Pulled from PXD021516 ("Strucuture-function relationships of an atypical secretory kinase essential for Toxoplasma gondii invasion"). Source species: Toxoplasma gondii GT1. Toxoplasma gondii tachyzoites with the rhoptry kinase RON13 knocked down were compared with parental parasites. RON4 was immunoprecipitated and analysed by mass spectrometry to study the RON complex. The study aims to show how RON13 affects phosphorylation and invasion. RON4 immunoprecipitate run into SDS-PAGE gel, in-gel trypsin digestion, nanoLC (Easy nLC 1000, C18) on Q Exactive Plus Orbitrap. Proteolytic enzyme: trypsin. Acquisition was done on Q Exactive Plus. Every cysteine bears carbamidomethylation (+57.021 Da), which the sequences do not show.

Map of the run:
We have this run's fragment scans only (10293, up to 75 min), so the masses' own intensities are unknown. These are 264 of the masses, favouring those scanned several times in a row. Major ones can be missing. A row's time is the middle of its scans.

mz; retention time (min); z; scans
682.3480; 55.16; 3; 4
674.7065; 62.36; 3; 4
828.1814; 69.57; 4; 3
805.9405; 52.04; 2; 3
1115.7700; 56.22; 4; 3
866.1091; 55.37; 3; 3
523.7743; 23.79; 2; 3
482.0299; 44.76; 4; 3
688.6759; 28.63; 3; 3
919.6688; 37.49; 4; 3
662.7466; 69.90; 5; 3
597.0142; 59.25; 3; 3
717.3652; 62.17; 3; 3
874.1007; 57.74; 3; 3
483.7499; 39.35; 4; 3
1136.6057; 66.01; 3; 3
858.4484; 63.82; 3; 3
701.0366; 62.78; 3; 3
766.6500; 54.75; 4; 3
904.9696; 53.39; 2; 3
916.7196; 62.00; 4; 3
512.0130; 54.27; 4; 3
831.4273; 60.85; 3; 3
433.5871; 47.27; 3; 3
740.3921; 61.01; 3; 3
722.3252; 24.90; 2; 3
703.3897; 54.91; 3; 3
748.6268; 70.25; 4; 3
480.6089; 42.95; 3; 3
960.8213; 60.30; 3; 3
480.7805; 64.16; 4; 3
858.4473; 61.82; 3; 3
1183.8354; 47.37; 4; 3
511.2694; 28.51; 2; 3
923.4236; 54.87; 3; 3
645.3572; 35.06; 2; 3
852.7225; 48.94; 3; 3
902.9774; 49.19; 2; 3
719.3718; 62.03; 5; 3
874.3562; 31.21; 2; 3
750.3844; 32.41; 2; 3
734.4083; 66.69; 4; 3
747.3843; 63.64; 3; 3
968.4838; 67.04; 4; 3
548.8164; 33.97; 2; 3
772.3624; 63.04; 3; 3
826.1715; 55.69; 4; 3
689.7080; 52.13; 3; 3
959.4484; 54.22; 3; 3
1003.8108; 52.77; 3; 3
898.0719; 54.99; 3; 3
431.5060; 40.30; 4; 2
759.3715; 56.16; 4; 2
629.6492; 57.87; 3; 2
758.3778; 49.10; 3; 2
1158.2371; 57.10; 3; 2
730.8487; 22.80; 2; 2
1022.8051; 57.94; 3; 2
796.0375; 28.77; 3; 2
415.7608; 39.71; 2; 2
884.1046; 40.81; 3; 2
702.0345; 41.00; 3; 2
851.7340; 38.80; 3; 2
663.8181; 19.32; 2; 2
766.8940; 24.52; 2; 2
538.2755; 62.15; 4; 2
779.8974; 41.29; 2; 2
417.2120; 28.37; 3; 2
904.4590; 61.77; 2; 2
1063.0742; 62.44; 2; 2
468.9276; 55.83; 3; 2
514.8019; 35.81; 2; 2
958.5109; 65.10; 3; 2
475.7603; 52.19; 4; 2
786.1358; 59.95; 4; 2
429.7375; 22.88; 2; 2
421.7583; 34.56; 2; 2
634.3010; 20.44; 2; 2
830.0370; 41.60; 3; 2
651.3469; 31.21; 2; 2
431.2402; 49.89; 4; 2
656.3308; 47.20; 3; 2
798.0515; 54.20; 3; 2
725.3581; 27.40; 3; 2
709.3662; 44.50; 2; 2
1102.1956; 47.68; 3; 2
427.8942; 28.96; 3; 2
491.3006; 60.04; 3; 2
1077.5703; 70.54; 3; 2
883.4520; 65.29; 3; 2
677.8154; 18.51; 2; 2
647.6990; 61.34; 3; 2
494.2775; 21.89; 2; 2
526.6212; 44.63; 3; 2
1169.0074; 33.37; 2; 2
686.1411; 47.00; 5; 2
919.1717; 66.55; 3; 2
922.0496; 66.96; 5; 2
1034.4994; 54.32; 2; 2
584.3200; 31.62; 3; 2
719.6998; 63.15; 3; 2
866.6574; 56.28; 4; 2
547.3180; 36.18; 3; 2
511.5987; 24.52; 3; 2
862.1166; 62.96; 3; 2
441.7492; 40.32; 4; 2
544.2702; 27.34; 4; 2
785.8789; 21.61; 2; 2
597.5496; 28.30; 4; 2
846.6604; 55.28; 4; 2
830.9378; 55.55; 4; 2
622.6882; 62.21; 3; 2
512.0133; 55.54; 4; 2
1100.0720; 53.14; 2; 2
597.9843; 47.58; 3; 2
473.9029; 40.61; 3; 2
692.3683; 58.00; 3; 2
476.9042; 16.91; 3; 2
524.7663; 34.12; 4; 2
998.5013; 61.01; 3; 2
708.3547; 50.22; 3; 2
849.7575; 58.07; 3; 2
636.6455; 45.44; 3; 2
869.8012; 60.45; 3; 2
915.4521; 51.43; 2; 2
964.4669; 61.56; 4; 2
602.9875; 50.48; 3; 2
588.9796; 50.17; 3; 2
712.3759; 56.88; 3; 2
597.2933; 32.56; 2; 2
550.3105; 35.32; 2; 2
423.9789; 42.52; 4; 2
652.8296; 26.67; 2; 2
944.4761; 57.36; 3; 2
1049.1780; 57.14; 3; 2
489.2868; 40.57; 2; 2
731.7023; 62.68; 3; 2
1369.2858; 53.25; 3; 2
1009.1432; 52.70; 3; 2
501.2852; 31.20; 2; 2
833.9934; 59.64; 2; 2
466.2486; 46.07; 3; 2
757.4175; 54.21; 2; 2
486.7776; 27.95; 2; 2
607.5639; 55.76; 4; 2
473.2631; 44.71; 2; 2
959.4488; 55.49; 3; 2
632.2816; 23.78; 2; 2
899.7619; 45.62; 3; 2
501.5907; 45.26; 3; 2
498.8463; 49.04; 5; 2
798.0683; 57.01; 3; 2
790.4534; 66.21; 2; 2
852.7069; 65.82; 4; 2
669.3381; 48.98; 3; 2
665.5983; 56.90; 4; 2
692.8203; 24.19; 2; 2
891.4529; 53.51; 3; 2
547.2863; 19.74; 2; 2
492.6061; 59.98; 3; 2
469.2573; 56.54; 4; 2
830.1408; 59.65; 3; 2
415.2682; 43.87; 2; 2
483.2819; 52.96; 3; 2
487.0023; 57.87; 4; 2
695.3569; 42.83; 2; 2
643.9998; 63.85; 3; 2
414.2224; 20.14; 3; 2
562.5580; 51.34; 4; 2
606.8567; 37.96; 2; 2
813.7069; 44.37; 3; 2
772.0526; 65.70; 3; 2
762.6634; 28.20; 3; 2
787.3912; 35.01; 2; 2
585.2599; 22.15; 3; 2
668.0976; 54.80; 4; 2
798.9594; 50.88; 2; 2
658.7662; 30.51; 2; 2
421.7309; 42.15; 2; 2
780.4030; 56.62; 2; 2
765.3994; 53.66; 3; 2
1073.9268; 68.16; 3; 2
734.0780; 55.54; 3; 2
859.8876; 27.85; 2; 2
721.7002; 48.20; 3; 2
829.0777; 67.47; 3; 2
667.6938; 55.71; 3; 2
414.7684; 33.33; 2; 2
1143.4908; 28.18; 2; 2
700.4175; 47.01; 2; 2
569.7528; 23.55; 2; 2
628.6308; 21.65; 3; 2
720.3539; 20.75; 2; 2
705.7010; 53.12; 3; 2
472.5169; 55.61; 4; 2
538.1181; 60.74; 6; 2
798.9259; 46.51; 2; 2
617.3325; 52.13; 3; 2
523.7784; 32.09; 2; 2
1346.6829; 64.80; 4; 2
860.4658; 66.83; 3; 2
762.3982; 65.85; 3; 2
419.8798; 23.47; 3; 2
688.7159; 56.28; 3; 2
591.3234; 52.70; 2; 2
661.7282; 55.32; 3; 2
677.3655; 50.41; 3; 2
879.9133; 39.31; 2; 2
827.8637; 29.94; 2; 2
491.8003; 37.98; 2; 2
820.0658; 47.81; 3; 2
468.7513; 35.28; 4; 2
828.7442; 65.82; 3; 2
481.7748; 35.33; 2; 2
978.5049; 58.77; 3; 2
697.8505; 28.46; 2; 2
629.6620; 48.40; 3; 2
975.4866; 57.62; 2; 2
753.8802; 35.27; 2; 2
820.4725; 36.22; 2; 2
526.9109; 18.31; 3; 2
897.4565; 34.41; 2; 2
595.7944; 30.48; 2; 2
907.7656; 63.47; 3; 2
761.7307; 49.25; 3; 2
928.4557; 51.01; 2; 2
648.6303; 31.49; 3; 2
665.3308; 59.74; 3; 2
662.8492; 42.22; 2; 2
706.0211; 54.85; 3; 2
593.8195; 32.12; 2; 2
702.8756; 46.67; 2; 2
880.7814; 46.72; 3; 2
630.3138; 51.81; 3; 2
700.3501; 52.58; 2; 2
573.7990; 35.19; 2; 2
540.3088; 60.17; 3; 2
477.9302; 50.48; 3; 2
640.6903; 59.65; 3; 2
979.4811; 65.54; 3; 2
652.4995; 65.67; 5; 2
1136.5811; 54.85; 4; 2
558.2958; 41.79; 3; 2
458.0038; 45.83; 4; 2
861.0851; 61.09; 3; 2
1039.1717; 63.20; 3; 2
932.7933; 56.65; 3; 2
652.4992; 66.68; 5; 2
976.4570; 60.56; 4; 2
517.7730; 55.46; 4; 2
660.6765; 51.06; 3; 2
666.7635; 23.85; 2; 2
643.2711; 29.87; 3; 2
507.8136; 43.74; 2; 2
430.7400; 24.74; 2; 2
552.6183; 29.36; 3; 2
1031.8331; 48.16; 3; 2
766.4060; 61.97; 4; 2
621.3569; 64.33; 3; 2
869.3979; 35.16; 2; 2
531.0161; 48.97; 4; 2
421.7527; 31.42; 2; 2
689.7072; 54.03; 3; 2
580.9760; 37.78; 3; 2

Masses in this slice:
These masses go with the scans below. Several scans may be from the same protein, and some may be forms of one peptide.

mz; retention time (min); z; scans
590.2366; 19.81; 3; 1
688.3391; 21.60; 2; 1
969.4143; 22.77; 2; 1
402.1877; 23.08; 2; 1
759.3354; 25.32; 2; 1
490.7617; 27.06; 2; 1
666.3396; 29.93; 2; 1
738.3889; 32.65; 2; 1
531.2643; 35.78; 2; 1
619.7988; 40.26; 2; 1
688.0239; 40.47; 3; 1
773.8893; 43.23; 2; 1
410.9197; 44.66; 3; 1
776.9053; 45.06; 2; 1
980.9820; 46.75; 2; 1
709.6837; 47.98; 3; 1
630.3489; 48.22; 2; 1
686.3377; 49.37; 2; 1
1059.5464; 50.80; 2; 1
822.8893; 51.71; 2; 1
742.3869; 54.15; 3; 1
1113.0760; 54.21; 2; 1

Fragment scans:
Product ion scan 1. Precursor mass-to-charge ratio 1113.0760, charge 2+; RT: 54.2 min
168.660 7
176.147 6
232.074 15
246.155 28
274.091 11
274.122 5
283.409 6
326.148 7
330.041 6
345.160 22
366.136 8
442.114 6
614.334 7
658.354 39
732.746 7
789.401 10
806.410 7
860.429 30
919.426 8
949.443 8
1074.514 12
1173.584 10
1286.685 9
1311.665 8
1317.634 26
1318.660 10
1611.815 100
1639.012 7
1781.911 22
Putative peptide: ACLVGLPNNLVVDAMPTVDAR (99%)
From: Transmembrane protein (TGGT1_220890, A0A125YXQ8)
Annotation: b2 = 232.074 | y2 = 246.155 | internal-CL = 274.122 | internal-PNN = 326.148 | b3 = 345.160 | b6 = 614.334 | y6 = 658.354 | y7 = 789.401 | y15^2+ = 806.410 | y8 = 860.429 | y10 = 1074.514 | y11 = 1173.584 | y12 = 1286.685 | y15 = 1611.815 | y17 = 1781.911

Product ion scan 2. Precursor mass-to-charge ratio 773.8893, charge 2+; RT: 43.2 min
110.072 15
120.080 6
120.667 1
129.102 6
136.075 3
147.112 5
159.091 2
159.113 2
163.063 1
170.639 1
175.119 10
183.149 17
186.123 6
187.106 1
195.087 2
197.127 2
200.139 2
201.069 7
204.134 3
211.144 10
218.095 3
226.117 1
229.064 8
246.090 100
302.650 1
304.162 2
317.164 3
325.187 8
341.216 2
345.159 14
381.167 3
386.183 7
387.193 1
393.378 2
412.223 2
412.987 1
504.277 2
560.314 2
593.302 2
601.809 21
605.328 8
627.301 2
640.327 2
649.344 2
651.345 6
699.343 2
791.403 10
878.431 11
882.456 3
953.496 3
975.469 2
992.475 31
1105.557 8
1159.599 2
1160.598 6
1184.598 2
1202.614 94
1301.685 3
Putative peptide: MNVPINSWTTVER (99%)
From: Transmembrane protein (TGGT1_220890, A0A125YXQ8)
Annotation: imm. W = 159.091 | y1 = 175.119 | internal-PI-CO = 183.149 | internal-VP = 197.127 | internal-PI = 211.144 | a2 = 218.095 | b2-NH3 = 229.064 | b2 = 246.090 | y2 = 304.162 | a3 = 317.164 | internal-PIN = 325.187 | b3 = 345.159 | y4 = 504.277 | y10-NH3^2+ = 593.302 | y10^2+ = 601.809 | y5 = 605.328 | y11^2+ = 651.345 | internal-PINSWT = 699.343 | y6 = 791.403 | y7 = 878.431 | y8 = 992.475 | y9 = 1105.557 | y10-H2O = 1184.598 | y10 = 1202.614 | y11 = 1301.685

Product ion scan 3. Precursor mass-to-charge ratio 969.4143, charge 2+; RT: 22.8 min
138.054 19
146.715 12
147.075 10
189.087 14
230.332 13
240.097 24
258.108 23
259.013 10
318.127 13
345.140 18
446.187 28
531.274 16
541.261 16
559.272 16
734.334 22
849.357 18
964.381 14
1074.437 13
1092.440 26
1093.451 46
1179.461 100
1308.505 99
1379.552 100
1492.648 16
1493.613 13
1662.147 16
Putative peptide: TSEQLAESGADDEGTNGEK (99%)
From: Transporter, major facilitator family protein (TGGT1_235150, S7UW99)
Annotation: b2 = 189.087 | internal-EQ-H2O = 240.097 | internal-EQ = 258.108 | b3 = 318.127 | internal-SEQ = 345.140 | b4 = 446.187 | a5 = 531.274 | b5-H2O = 541.261 | b5 = 559.272 | y7 = 734.334 | y8 = 849.357 | y9 = 964.381 | y11-H2O = 1074.437 | y11 = 1092.440 | y12 = 1179.461 | y13 = 1308.505 | y14 = 1379.552 | y15 = 1492.648

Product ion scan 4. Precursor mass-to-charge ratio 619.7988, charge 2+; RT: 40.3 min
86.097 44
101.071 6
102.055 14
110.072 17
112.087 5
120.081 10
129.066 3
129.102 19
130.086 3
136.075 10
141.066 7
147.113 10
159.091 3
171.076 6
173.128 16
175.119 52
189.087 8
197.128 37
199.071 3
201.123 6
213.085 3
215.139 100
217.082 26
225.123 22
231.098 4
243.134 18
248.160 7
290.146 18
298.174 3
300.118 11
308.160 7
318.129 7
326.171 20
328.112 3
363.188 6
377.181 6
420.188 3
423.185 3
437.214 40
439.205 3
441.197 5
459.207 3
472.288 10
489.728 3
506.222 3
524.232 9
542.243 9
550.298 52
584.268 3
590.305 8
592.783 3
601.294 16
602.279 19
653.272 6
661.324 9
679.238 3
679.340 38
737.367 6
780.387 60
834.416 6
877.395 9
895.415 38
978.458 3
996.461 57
Putative peptide: ELTDTELFDR (99%)
From: RNA recognition motif-containing protein (TGGT1_262620, A0A125YHM1)
Annotation: imm. L/I = 86.097 | a1 = 102.055 | imm. R-NH3 = 112.087 | imm. F = 120.081 | y1 = 175.119 | internal-TD-CO = 189.087 | internal-TD-H2O = 199.071 | internal-TE-H2O = 213.085 | a2 = 215.139 | internal-TD = 217.082 | b2-H2O = 225.123 | internal-TE = 231.098 | b2 = 243.134 | y2 = 290.146 | internal-TDT-H2O = 300.118 | internal-TDT = 318.129 | b3-H2O = 326.171 | y3-NH3 = 420.188 | y3 = 437.214 | y7-H2O^2+ = 439.205 | b4-H2O = 441.197 | b4 = 459.207 | y8-H2O^2+ = 489.728 | b5-H2O = 542.243 | y4 = 550.298 | y5-H2O = 661.324 | y5 = 679.340 | y6 = 780.387 | y7 = 895.415 | y8-H2O = 978.458 | y8 = 996.461

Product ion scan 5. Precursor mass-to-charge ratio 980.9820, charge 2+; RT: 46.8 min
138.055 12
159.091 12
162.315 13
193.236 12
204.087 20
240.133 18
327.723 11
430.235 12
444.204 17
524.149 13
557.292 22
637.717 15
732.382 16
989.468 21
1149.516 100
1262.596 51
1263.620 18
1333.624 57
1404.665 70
Putative peptide: VSAADIAAICQEAGMQAVR (90%)
From: Putative 26S proteasome regulatory subunit 6b (TGGT1_229950, A0A125YVJ5)
Annotation: b3-H2O = 240.133 | b5 = 444.204 | b6 = 557.292 | y7 = 732.382 | y9 = 989.468 | y10 = 1149.516 | y11 = 1262.596 | y12 = 1333.624 | y13 = 1404.665

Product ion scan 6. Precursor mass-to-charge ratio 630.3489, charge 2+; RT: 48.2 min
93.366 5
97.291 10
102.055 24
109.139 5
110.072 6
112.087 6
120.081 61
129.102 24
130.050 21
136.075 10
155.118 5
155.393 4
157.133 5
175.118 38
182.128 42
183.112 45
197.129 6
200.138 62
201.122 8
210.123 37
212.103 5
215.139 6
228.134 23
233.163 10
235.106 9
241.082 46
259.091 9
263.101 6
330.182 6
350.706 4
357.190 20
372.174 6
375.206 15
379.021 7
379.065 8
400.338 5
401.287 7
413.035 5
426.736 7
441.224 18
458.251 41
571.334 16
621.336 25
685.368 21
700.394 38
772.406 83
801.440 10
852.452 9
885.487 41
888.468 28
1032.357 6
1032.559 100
Putative peptide: QVFISNLPWR (99%)
From: RNA recognition motif-containing protein (TGGT1_262620, A0A125YHM1)
Annotation: imm. R-NH3 = 112.087 | imm. F = 120.081 | y1 = 175.118 | internal-IS-H2O = 183.112 | a2 = 200.138 | internal-IS = 201.122 | b2-H2O = 210.123 | b2 = 228.134 | b3-H2O = 357.190 | b3 = 375.206 | y3-NH3 = 441.224 | y3 = 458.251 | y4 = 571.334 | prec-H2O^2+ = 621.336 | y5 = 685.368 | y6 = 772.406 | y7 = 885.487 | y8 = 1032.559

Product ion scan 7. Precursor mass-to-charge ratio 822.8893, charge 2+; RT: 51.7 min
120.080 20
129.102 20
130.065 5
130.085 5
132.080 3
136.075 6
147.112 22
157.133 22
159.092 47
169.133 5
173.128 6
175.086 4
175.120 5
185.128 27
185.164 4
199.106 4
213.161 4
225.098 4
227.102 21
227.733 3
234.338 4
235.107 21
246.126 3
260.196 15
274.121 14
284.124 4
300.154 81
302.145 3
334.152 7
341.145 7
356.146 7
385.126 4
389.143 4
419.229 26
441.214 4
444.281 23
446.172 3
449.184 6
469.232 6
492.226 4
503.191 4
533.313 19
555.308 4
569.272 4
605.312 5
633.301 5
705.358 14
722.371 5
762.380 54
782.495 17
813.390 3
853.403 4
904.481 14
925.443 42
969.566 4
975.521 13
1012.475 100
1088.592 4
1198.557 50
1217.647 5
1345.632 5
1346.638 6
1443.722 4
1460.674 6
Putative peptide: LADFWSYGGDCIIK (99%)
From: Transmembrane protein (TGGT1_220890, A0A125YXQ8)
Annotation: imm. F = 120.080 | y1-H2O = 129.102 | y1-NH3 = 130.085 | imm. Y = 136.075 | y1 = 147.112 | a2 = 157.133 | imm. W = 159.092 | b2 = 185.128 | internal-CI-CO = 246.126 | y2 = 260.196 | internal-CI = 274.121 | b3 = 300.154 | internal-FW = 334.152 | internal-GDCI = 446.172 | internal-DFW = 449.184 | y4 = 533.313 | b5 = 633.301 | y6 = 705.358 | y7 = 762.380 | y8 = 925.443 | y9 = 1012.475 | y10 = 1198.557 | y11 = 1345.632 | y11 iso1 = 1346.638

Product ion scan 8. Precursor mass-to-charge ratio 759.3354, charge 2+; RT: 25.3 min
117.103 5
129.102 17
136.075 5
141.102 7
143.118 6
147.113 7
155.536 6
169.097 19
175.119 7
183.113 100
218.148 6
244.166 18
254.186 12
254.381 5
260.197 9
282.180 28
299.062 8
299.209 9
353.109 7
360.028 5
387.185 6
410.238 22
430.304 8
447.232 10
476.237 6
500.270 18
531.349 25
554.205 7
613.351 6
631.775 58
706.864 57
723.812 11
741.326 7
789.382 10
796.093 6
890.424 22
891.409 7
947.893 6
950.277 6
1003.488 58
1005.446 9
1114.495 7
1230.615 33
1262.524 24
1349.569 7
Putative peptide: APSPCDTGGLDTGGGR (99%)
From: Chorein N-terminal domain-containing protein (TGGT1_291180, S7VY12)
Annotation: a2 = 141.102 | b2 = 169.097 | y1 = 175.119 | internal-GLDT = 387.185 | y5 = 447.232 | y13^2+ = 631.775 | y15^2+ = 723.812 | y9 = 789.382 | y10 = 890.424 | y11 = 1005.446 | y13 = 1262.524 | y14 = 1349.569

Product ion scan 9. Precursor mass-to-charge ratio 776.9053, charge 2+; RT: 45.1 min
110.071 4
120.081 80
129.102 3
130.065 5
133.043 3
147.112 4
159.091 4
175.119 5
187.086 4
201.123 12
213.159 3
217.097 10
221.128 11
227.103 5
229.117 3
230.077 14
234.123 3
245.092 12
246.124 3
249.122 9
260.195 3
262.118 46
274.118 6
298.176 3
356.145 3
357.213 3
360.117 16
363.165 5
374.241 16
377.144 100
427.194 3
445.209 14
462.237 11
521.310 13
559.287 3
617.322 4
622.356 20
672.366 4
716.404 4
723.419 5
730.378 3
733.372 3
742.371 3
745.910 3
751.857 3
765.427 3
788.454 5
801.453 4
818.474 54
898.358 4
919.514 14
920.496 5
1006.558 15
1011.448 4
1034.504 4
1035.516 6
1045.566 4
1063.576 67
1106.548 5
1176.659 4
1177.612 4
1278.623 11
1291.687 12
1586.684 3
Putative peptide: FNDIGSTPVTFNLK (99%)
From: Transmembrane protein (TGGT1_220890, A0A125YXQ8)
Annotation: imm. F = 120.081 | y1-H2O = 129.102 | y1 = 147.112 | internal-VT = 201.123 | internal-TF-CO = 221.128 | internal-DI = 229.117 | internal-ND = 230.077 | a2 = 234.123 | b2-NH3 = 245.092 | internal-TF = 249.122 | y2 = 260.195 | b2 = 262.118 | internal-TPV = 298.176 | y3-NH3 = 357.213 | b3-NH3 = 360.117 | internal-TFN = 363.165 | y3 = 374.241 | b3 = 377.144 | y4 = 521.310 | internal-PVTFN = 559.287 | y5 = 622.356 | internal-PVTFNL = 672.366 | y7-NH3 = 801.453 | y7 = 818.474 | y8 = 919.514 | y9 = 1006.558 | y10-H2O = 1045.566 | y10 = 1063.576 | y11 = 1176.659 | y12 = 1291.687

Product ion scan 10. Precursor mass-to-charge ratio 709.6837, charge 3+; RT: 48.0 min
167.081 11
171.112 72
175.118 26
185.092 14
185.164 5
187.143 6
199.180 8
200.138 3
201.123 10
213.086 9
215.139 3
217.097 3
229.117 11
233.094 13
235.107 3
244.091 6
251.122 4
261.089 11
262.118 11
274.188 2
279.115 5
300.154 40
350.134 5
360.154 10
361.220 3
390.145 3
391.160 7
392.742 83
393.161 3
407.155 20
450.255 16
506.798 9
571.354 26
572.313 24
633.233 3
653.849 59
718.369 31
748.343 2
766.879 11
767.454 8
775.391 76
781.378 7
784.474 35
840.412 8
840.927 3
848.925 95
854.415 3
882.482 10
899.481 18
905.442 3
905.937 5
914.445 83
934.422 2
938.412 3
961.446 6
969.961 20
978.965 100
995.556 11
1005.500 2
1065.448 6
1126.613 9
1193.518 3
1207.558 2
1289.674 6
Putative peptide: AVEMFNEYMLDGRPISVR (99%)
From: RNA recognition motif-containing protein (TGGT1_262620, A0A125YHM1)
Annotation: b2 = 171.112 | y1 = 175.118 | internal-IS = 201.123 | internal-VE = 229.117 | internal-EM-CO = 233.094 | internal-NE = 244.091 | internal-MF-CO = 251.122 | internal-EM = 261.089 | internal-FN = 262.118 | y2 = 274.188 | internal-MF = 279.115 | b3 = 300.154 | y3 = 361.220 | internal-FNE = 391.160 | y7^2+ = 392.742 | internal-MFN = 393.161 | internal-NEY = 407.155 | y8^2+ = 450.255 | y9^2+ = 506.798 | y5 = 571.354 | y10^2+ = 572.313 | y11^2+ = 653.849 | y12^2+ = 718.369 | y13-NH3^2+ = 766.879 | y7-NH3 = 767.454 | y13^2+ = 775.391 | y7 = 784.474 | y14-NH3^2+ = 840.412 | y14^2+ = 848.925 | y8-NH3 = 882.482 | y15-H2O^2+ = 905.442 | y15-NH3^2+ = 905.937 | y15^2+ = 914.445 | y16-H2O^2+ = 969.961 | y16^2+ = 978.965 | y9-NH3 = 995.556 | y11-NH3 = 1289.674

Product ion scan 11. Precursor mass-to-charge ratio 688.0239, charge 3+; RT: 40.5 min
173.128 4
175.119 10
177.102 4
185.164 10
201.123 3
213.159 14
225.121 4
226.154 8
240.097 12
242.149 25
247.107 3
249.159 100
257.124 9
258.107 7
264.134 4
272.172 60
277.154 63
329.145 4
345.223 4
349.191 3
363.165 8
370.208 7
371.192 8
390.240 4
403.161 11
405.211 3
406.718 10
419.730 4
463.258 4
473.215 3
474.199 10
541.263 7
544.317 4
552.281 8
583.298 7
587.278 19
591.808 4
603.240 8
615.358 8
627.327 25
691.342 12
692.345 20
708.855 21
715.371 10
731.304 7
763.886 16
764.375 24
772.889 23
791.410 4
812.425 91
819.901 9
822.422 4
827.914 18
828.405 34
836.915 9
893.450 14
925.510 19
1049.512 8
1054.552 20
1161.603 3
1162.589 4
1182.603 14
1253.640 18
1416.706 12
Putative peptide: LYIQQYAQELPKGEEPR (99%)
From: proteasome endopeptidase complex (TGGT1_223590, S7UWB3)
Annotation: y1 = 175.119 | internal-PK = 226.154 | internal-QE-H2O = 240.097 | internal-IQ = 242.149 | a2 = 249.159 | internal-QQ = 257.124 | internal-QE = 258.107 | y2 = 272.172 | b2 = 277.154 | internal-AQE = 329.145 | internal-QYA = 363.165 | internal-IQQ = 370.208 | internal-QEL = 371.192 | b3 = 390.240 | internal-YIQ = 405.211 | y7^2+ = 406.718 | y8^2+ = 463.258 | internal-PKGEE = 541.263 | y10-NH3^2+ = 583.298 | y5 = 587.278 | y10^2+ = 591.808 | y11^2+ = 627.327 | y12^2+ = 708.855 | y6 = 715.371 | y13-H2O^2+ = 763.886 | y13-NH3^2+ = 764.375 | y13^2+ = 772.889 | b6-H2O = 791.410 | y7 = 812.425 | b14-H2O^2+ = 822.422 | y14-H2O^2+ = 827.914 | y14-NH3^2+ = 828.405 | y14^2+ = 836.915 | y15^2+ = 893.450 | y8 = 925.510 | y9 = 1054.552 | y10 = 1182.603 | y11 = 1253.640 | y12 = 1416.706

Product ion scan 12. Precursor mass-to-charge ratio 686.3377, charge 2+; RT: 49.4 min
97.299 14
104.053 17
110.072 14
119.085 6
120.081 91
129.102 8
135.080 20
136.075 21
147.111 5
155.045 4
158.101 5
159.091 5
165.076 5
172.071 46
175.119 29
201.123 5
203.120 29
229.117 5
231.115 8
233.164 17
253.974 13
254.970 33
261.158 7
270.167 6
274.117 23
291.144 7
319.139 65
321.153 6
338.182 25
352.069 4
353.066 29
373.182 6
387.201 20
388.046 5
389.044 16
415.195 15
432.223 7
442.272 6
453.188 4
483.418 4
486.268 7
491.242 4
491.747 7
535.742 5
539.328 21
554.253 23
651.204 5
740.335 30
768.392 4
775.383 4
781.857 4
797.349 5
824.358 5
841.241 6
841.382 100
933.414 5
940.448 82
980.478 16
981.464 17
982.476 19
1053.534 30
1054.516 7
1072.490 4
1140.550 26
Putative peptide: GNFLVTWSEYR (99%)
From: Transmembrane protein (TGGT1_220890, A0A125YXQ8)
Annotation: imm. F = 120.081 | imm. Y = 136.075 | b2-NH3 = 155.045 | imm. W = 159.091 | b2 = 172.071 | y1 = 175.119 | internal-VT = 201.123 | internal-FL-CO = 233.164 | internal-FL = 261.158 | internal-WS = 274.117 | a3 = 291.144 | b3 = 319.139 | y2-NH3 = 321.153 | y2 = 338.182 | internal-VTW = 387.201 | b4-NH3 = 415.195 | b4 = 432.223 | y4 = 554.253 | y5 = 740.335 | y6-NH3 = 824.358 | y6 = 841.382 | y7 = 940.448 | y8 = 1053.534

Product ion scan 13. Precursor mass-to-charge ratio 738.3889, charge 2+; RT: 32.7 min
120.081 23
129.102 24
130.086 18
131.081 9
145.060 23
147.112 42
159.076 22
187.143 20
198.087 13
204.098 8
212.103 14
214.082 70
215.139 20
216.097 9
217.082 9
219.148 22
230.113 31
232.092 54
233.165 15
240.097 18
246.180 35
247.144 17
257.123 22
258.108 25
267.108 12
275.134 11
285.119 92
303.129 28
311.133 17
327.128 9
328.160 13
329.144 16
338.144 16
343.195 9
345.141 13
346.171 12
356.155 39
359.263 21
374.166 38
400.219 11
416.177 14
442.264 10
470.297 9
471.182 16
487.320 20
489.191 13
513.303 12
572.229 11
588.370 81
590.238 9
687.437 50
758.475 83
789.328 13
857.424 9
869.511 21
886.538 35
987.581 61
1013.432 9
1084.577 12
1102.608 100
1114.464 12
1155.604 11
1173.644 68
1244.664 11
Putative peptide: SGSAADTQAVTQIVK (99%)
From: proteasome endopeptidase complex (TGGT1_223590, S7UWB3)
Annotation: y1-H2O = 129.102 | y1-NH3 = 130.086 | internal-SA-CO = 131.081 | b2 = 145.060 | y1 = 147.112 | internal-SA = 159.076 | internal-GSA-H2O = 198.087 | a3 = 204.098 | internal-TQ-H2O = 212.103 | b3-H2O = 214.082 | internal-GSA = 216.097 | internal-DT = 217.082 | internal-TQ = 230.113 | b3 = 232.092 | y2 = 246.180 | internal-AAD = 258.108 | a4 = 275.134 | b4-H2O = 285.119 | b4 = 303.129 | internal-DTQ-H2O = 327.128 | internal-TQI = 343.195 | internal-DTQ = 345.141 | a5 = 346.171 | b5-H2O = 356.155 | y3 = 359.263 | b5 = 374.166 | internal-TQAV = 400.219 | internal-ADTQ = 416.177 | internal-VTQI = 442.264 | y4-NH3 = 470.297 | b6-H2O = 471.182 | y4 = 487.320 | b6 = 489.191 | b7-H2O = 572.229 | y5 = 588.370 | b7 = 590.238 | y6 = 687.437 | y7 = 758.475 | b9 = 789.328 | y8-NH3 = 869.511 | y8 = 886.538 | y9 = 987.581 | y10 = 1102.608 | y11 = 1173.644

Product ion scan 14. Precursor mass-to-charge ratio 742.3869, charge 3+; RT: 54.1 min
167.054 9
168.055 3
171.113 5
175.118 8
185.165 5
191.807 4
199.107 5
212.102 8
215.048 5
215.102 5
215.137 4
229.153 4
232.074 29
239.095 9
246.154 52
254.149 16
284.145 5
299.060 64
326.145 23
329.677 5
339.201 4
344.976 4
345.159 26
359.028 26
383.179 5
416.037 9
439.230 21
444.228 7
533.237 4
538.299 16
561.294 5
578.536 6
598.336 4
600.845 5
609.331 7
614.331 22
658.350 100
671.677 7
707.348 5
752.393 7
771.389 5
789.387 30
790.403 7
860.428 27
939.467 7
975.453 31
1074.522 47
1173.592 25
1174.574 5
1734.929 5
Same neutral mass as scan 1, in a different charge state and at about the same time. Shared peaks include that scan's b3, b6, y2, y6, y7, y8, y10 and y11.
Putative peptide: ACLVGLPNNLVVDAMPTVDAR (99%)
From: Transmembrane protein (TGGT1_220890, A0A125YXQ8)
Annotation: internal-GL = 171.113 | y1 = 175.118 | internal-PT = 199.107 | internal-PN = 212.102 | internal-VD = 215.102 | b2 = 232.074 | y2 = 246.154 | internal-PNN = 326.145 | y6^2+ = 329.677 | b3 = 345.159 | internal-LPNN = 439.230 | b4 = 444.228 | internal-PNNLV = 538.299 | y5 = 561.294 | b6 = 614.331 | y6 = 658.350 | y7 = 789.387 | y8 = 860.428 | b9 = 939.467 | y9 = 975.453 | y10 = 1074.522 | y11 = 1173.592

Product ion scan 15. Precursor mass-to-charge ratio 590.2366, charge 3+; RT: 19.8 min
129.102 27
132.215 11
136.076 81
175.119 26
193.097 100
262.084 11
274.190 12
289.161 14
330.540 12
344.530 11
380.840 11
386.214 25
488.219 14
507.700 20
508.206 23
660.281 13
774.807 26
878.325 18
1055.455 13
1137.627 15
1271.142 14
Putative peptide: GYNQEYHGCNCPGGR (90%)
From: Micronemal protein 15 (MIC15, Q1PA41)
Annotation: imm. Y = 136.076 | y1 = 175.119 | a2 = 193.097 | y3 = 289.161 | y4 = 386.214 | y9^2+ = 507.700 | y9^2+ iso1 = 508.206 | y6 = 660.281 | y13^2+ = 774.807

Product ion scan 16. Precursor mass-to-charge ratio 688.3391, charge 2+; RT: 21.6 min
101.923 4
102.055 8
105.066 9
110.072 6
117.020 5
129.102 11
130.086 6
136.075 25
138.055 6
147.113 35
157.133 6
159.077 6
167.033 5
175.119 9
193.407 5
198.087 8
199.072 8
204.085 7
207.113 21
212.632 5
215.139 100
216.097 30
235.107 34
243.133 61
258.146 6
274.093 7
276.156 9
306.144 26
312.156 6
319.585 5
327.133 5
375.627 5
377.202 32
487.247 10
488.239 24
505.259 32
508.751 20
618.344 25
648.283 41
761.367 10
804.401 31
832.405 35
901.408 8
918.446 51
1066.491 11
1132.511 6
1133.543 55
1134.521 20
Putative peptide: LESQNDAIQTEK (99%)
From: Micronemal protein 15 (MIC15, Q1PA41)
Annotation: imm. E = 102.055 | y1-H2O = 129.102 | y1-NH3 = 130.086 | y1 = 147.113 | internal-SQ-H2O = 198.087 | a2 = 215.139 | internal-SQ = 216.097 | b2 = 243.133 | y2-H2O = 258.146 | y2 = 276.156 | b3-H2O = 312.156 | y3 = 377.202 | y4-H2O = 487.247 | y4-NH3 = 488.239 | y4 = 505.259 | y5 = 618.344 | y7 = 804.401 | y8 = 918.446 | y10 = 1133.543

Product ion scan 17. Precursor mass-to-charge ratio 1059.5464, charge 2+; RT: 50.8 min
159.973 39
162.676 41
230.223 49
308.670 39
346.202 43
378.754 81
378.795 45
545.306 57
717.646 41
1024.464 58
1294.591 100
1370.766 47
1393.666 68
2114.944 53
Putative peptide: GLEQLALVNGVNYSDLEQR (60%)
From: Branchpoint-bridging protein (TGGT1_314860, S7W1D3), if the peptide is right
Annotation: y4 = 545.306 | y8 = 1024.464 | y11 = 1294.591 | y12 = 1393.666

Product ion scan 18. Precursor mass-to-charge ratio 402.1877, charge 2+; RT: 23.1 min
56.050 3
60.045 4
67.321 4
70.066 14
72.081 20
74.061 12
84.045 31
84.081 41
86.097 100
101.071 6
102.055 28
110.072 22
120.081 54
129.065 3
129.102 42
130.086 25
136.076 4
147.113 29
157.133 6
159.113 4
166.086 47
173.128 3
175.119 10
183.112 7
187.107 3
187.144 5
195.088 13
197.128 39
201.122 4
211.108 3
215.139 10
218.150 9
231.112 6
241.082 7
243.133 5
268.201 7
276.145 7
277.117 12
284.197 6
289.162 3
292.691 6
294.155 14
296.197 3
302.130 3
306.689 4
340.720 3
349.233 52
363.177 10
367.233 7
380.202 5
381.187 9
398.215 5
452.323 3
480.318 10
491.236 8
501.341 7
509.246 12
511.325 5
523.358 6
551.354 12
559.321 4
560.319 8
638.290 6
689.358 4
Putative peptide: HGVSQEF (99%)
From: Histone H2A (TGGT1_261580, A0A125YFR2)
Annotation: imm. S = 60.045 | imm. V = 72.081 | imm. E-H2O = 84.045 | imm. Q = 101.071 | imm. E = 102.055 | imm. H = 110.072 | imm. F = 120.081 | y1 = 166.086 | b2 = 195.088 | b3-H2O = 276.145 | y2-H2O = 277.117 | b3 = 294.155 | b4-H2O = 363.177 | b4 = 381.187 | b5-H2O = 491.236 | b5 = 509.246 | b6 = 638.290

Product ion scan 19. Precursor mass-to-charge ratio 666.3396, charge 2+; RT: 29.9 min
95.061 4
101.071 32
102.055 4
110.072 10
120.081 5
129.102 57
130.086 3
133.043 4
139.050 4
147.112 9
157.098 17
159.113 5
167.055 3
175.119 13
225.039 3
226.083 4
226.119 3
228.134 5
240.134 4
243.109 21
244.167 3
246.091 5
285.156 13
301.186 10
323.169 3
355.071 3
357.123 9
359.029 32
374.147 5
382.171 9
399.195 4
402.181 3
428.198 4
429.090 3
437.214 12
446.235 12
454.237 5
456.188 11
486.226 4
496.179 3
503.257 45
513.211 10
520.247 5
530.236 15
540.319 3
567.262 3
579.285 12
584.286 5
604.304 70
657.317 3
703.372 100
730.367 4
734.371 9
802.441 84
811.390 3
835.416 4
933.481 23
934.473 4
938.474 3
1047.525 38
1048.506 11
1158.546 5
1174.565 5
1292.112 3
Putative peptide: GVQNMVVTGPSSR (99%)
From: Transmembrane protein (TGGT1_220890, A0A125YXQ8)
Annotation: imm. Q = 101.071 | a2 = 129.102 | b2 = 157.098 | y1 = 175.119 | internal-VQ = 228.134 | internal-QN = 243.109 | internal-NM = 246.091 | b3 = 285.156 | internal-QNM = 374.147 | b4-NH3 = 382.171 | b4 = 399.195 | y4 = 446.235 | y5-NH3 = 486.226 | y5 = 503.257 | b5-NH3 = 513.211 | b5 = 530.236 | y11-H2O^2+ = 579.285 | y6 = 604.304 | y7 = 703.372 | y8 = 802.441 | y9 = 933.481 | y10 = 1047.525 | y11-NH3 = 1158.546

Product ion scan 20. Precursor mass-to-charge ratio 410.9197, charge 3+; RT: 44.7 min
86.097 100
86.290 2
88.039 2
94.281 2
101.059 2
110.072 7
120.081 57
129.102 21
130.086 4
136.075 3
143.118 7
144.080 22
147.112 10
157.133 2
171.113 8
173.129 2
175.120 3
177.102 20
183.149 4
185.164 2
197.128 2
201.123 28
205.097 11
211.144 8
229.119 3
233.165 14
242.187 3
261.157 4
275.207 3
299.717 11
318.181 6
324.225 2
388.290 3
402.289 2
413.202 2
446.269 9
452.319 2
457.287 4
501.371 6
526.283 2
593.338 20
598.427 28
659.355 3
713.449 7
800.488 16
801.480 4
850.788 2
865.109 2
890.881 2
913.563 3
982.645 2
Putative peptide: LGFLSDPLLKK (99%)
From: Transmembrane protein (TGGT1_220890, A0A125YXQ8)
Annotation: imm. L/I = 86.097 | imm. D = 88.039 | imm. F = 120.081 | y1-H2O = 129.102 | y1-NH3 = 130.086 | a2 = 143.118 | y1 = 147.112 | b2 = 171.113 | internal-LS-CO = 173.129 | internal-GF-CO = 177.102 | internal-PL-CO = 183.149 | internal-LS = 201.123 | internal-GF = 205.097 | internal-PL = 211.144 | internal-FL-CO = 233.165 | internal-LK = 242.187 | internal-FL = 261.157 | y2 = 275.207 | y5^2+ = 299.717 | b3 = 318.181 | internal-PLL = 324.225 | y3 = 388.290 | internal-LSDP = 413.202 | internal-PLLK = 452.319 | y8^2+ = 457.287 | y4 = 501.371 | y5 = 598.427 | y6 = 713.449 | y7 = 800.488 | y8 = 913.563

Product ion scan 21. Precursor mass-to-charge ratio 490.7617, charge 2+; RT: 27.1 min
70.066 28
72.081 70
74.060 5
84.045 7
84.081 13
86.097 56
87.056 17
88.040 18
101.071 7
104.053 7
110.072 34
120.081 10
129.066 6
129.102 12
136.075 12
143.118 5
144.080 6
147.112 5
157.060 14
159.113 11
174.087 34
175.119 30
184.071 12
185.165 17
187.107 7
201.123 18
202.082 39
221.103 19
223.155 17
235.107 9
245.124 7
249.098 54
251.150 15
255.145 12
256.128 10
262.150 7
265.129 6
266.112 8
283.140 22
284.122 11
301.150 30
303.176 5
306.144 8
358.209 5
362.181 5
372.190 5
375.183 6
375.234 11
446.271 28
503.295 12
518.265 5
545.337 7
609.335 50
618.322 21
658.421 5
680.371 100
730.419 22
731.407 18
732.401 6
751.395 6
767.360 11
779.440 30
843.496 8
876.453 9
Putative peptide: NSVAYAISR (99%)
From: proteasome endopeptidase complex (TGGT1_223590, S7UWB3)
Annotation: imm. V = 72.081 | imm. L/I = 86.097 | a1 = 87.056 | imm. Y = 136.075 | internal-SV-CO = 159.113 | a2 = 174.087 | y1 = 175.119 | b2-H2O = 184.071 | internal-SV = 187.107 | internal-IS = 201.123 | b2 = 202.082 | internal-AY = 235.107 | y2-NH3 = 245.124 | y2 = 262.150 | b3-H2O = 283.140 | b3-NH3 = 284.122 | b3 = 301.150 | internal-AYA = 306.144 | y3-NH3 = 358.209 | b4 = 372.190 | y3 = 375.234 | y4 = 446.271 | y5 = 609.335 | y6 = 680.371 | y7 = 779.440

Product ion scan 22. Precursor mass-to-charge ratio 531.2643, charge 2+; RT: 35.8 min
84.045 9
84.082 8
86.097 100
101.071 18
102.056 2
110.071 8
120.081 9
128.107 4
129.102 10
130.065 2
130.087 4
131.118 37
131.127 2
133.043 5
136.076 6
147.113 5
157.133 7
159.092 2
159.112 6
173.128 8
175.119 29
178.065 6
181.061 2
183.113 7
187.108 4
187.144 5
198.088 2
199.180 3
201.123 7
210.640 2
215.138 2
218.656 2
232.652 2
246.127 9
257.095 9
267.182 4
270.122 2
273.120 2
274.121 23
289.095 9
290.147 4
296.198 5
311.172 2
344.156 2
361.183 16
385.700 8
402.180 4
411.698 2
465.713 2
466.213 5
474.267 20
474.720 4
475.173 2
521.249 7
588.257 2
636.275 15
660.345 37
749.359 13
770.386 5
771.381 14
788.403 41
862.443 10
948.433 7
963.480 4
Putative peptide: LCQWLADR (99%)
From: Transmembrane protein (TGGT1_220890, A0A125YXQ8)
Annotation: imm. Q-NH3 = 84.045 | imm. L/I = 86.097 | imm. Q = 101.071 | imm. C(cam) = 133.043 | imm. W = 159.092 | y1 = 175.119 | a2 = 246.127 | y2-NH3 = 273.120 | b2 = 274.121 | internal-CQ = 289.095 | y2 = 290.147 | y3-NH3 = 344.156 | y3 = 361.183 | y6-H2O^2+ = 385.700 | b3 = 402.180 | y7-H2O^2+ = 465.713 | y7-NH3^2+ = 466.213 | y4 = 474.267 | y7^2+ = 474.720 | internal-CQW = 475.173 | b4 = 588.257 | y5 = 660.345 | y6-H2O = 770.386 | y6-NH3 = 771.381 | y6 = 788.403 | y7 = 948.433

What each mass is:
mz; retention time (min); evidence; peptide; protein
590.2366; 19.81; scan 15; GYNQEYHGCNCPGGR; MIC15
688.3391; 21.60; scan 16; LESQNDAIQTEK; MIC15
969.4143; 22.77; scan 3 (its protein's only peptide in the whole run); TSEQLAESGADDEGTNGEK; Transporter, major facilitator family protein (S7UW99) (rests on one peptide)
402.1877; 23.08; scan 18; HGVSQEF; Histone H2A (A0A125YFR2)
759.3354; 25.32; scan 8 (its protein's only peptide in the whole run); APSPCDTGGLDTGGGR; Chorein N-terminal domain-containing protein (S7VY12) (rests on one peptide)
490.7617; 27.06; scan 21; NSVAYAISR; proteasome endopeptidase complex (S7UWB3)
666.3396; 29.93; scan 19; GVQNMVVTGPSSR; Transmembrane protein (A0A125YXQ8)
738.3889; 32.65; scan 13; SGSAADTQAVTQIVK; proteasome endopeptidase complex (S7UWB3)
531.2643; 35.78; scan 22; LCQWLADR; Transmembrane protein (A0A125YXQ8)
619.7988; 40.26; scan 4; ELTDTELFDR; RNA recognition motif-containing protein (A0A125YHM1)
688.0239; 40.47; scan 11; LYIQQYAQELPKGEEPR; proteasome endopeptidase complex (S7UWB3)
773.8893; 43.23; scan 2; MNVPINSWTTVER; Transmembrane protein (A0A125YXQ8)
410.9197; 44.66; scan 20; LGFLSDPLLKK; Transmembrane protein (A0A125YXQ8)
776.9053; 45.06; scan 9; FNDIGSTPVTFNLK; Transmembrane protein (A0A125YXQ8)
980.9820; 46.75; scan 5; VSAADIAAICQEAGMQAVR; Putative 26S proteasome regulatory subunit 6b (A0A125YVJ5)
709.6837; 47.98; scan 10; AVEMFNEYMLDGRPISVR; RNA recognition motif-containing protein (A0A125YHM1)
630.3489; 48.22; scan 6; QVFISNLPWR; RNA recognition motif-containing protein (A0A125YHM1)
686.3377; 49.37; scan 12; GNFLVTWSEYR; Transmembrane protein (A0A125YXQ8)
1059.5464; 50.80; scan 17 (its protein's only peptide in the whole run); GLEQLALVNGVNYSDLEQR (uncertain); Branchpoint-bridging protein (S7W1D3), if the peptide is right (rests on one peptide)
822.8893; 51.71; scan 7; LADFWSYGGDCIIK; Transmembrane protein (A0A125YXQ8)
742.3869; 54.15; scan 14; ACLVGLPNNLVVDAMPTVDAR; Transmembrane protein (A0A125YXQ8)
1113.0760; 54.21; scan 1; ACLVGLPNNLVVDAMPTVDAR; Transmembrane protein (A0A125YXQ8)

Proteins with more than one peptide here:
- Scans 1, 2, 7, 9, 12, 14, 19, 20 and 22: 8 peptides of Transmembrane protein (TGGT1_220890, A0A125YXQ8). These scans cover residues 101-155, 306-344 and 413-423 of its 454 residues.
- Scans 4, 6 and 10: 3 peptides of RNA recognition motif-containing protein (TGGT1_262620, A0A125YHM1). These scans cover residues 81-90, 216-225 and 271-288 of its 293 residues.
- Scans 11, 13 and 21: 3 peptides of proteasome endopeptidase complex (TGGT1_223590, S7UWB3). These scans cover residues 215-246 and 329-337 of its 369 residues.
- Scans 15 and 16: 2 peptides of Micronemal protein 15 (MIC15, Q1PA41). These scans cover residues 2530-2541 and 2614-2628 of its 2909 residues.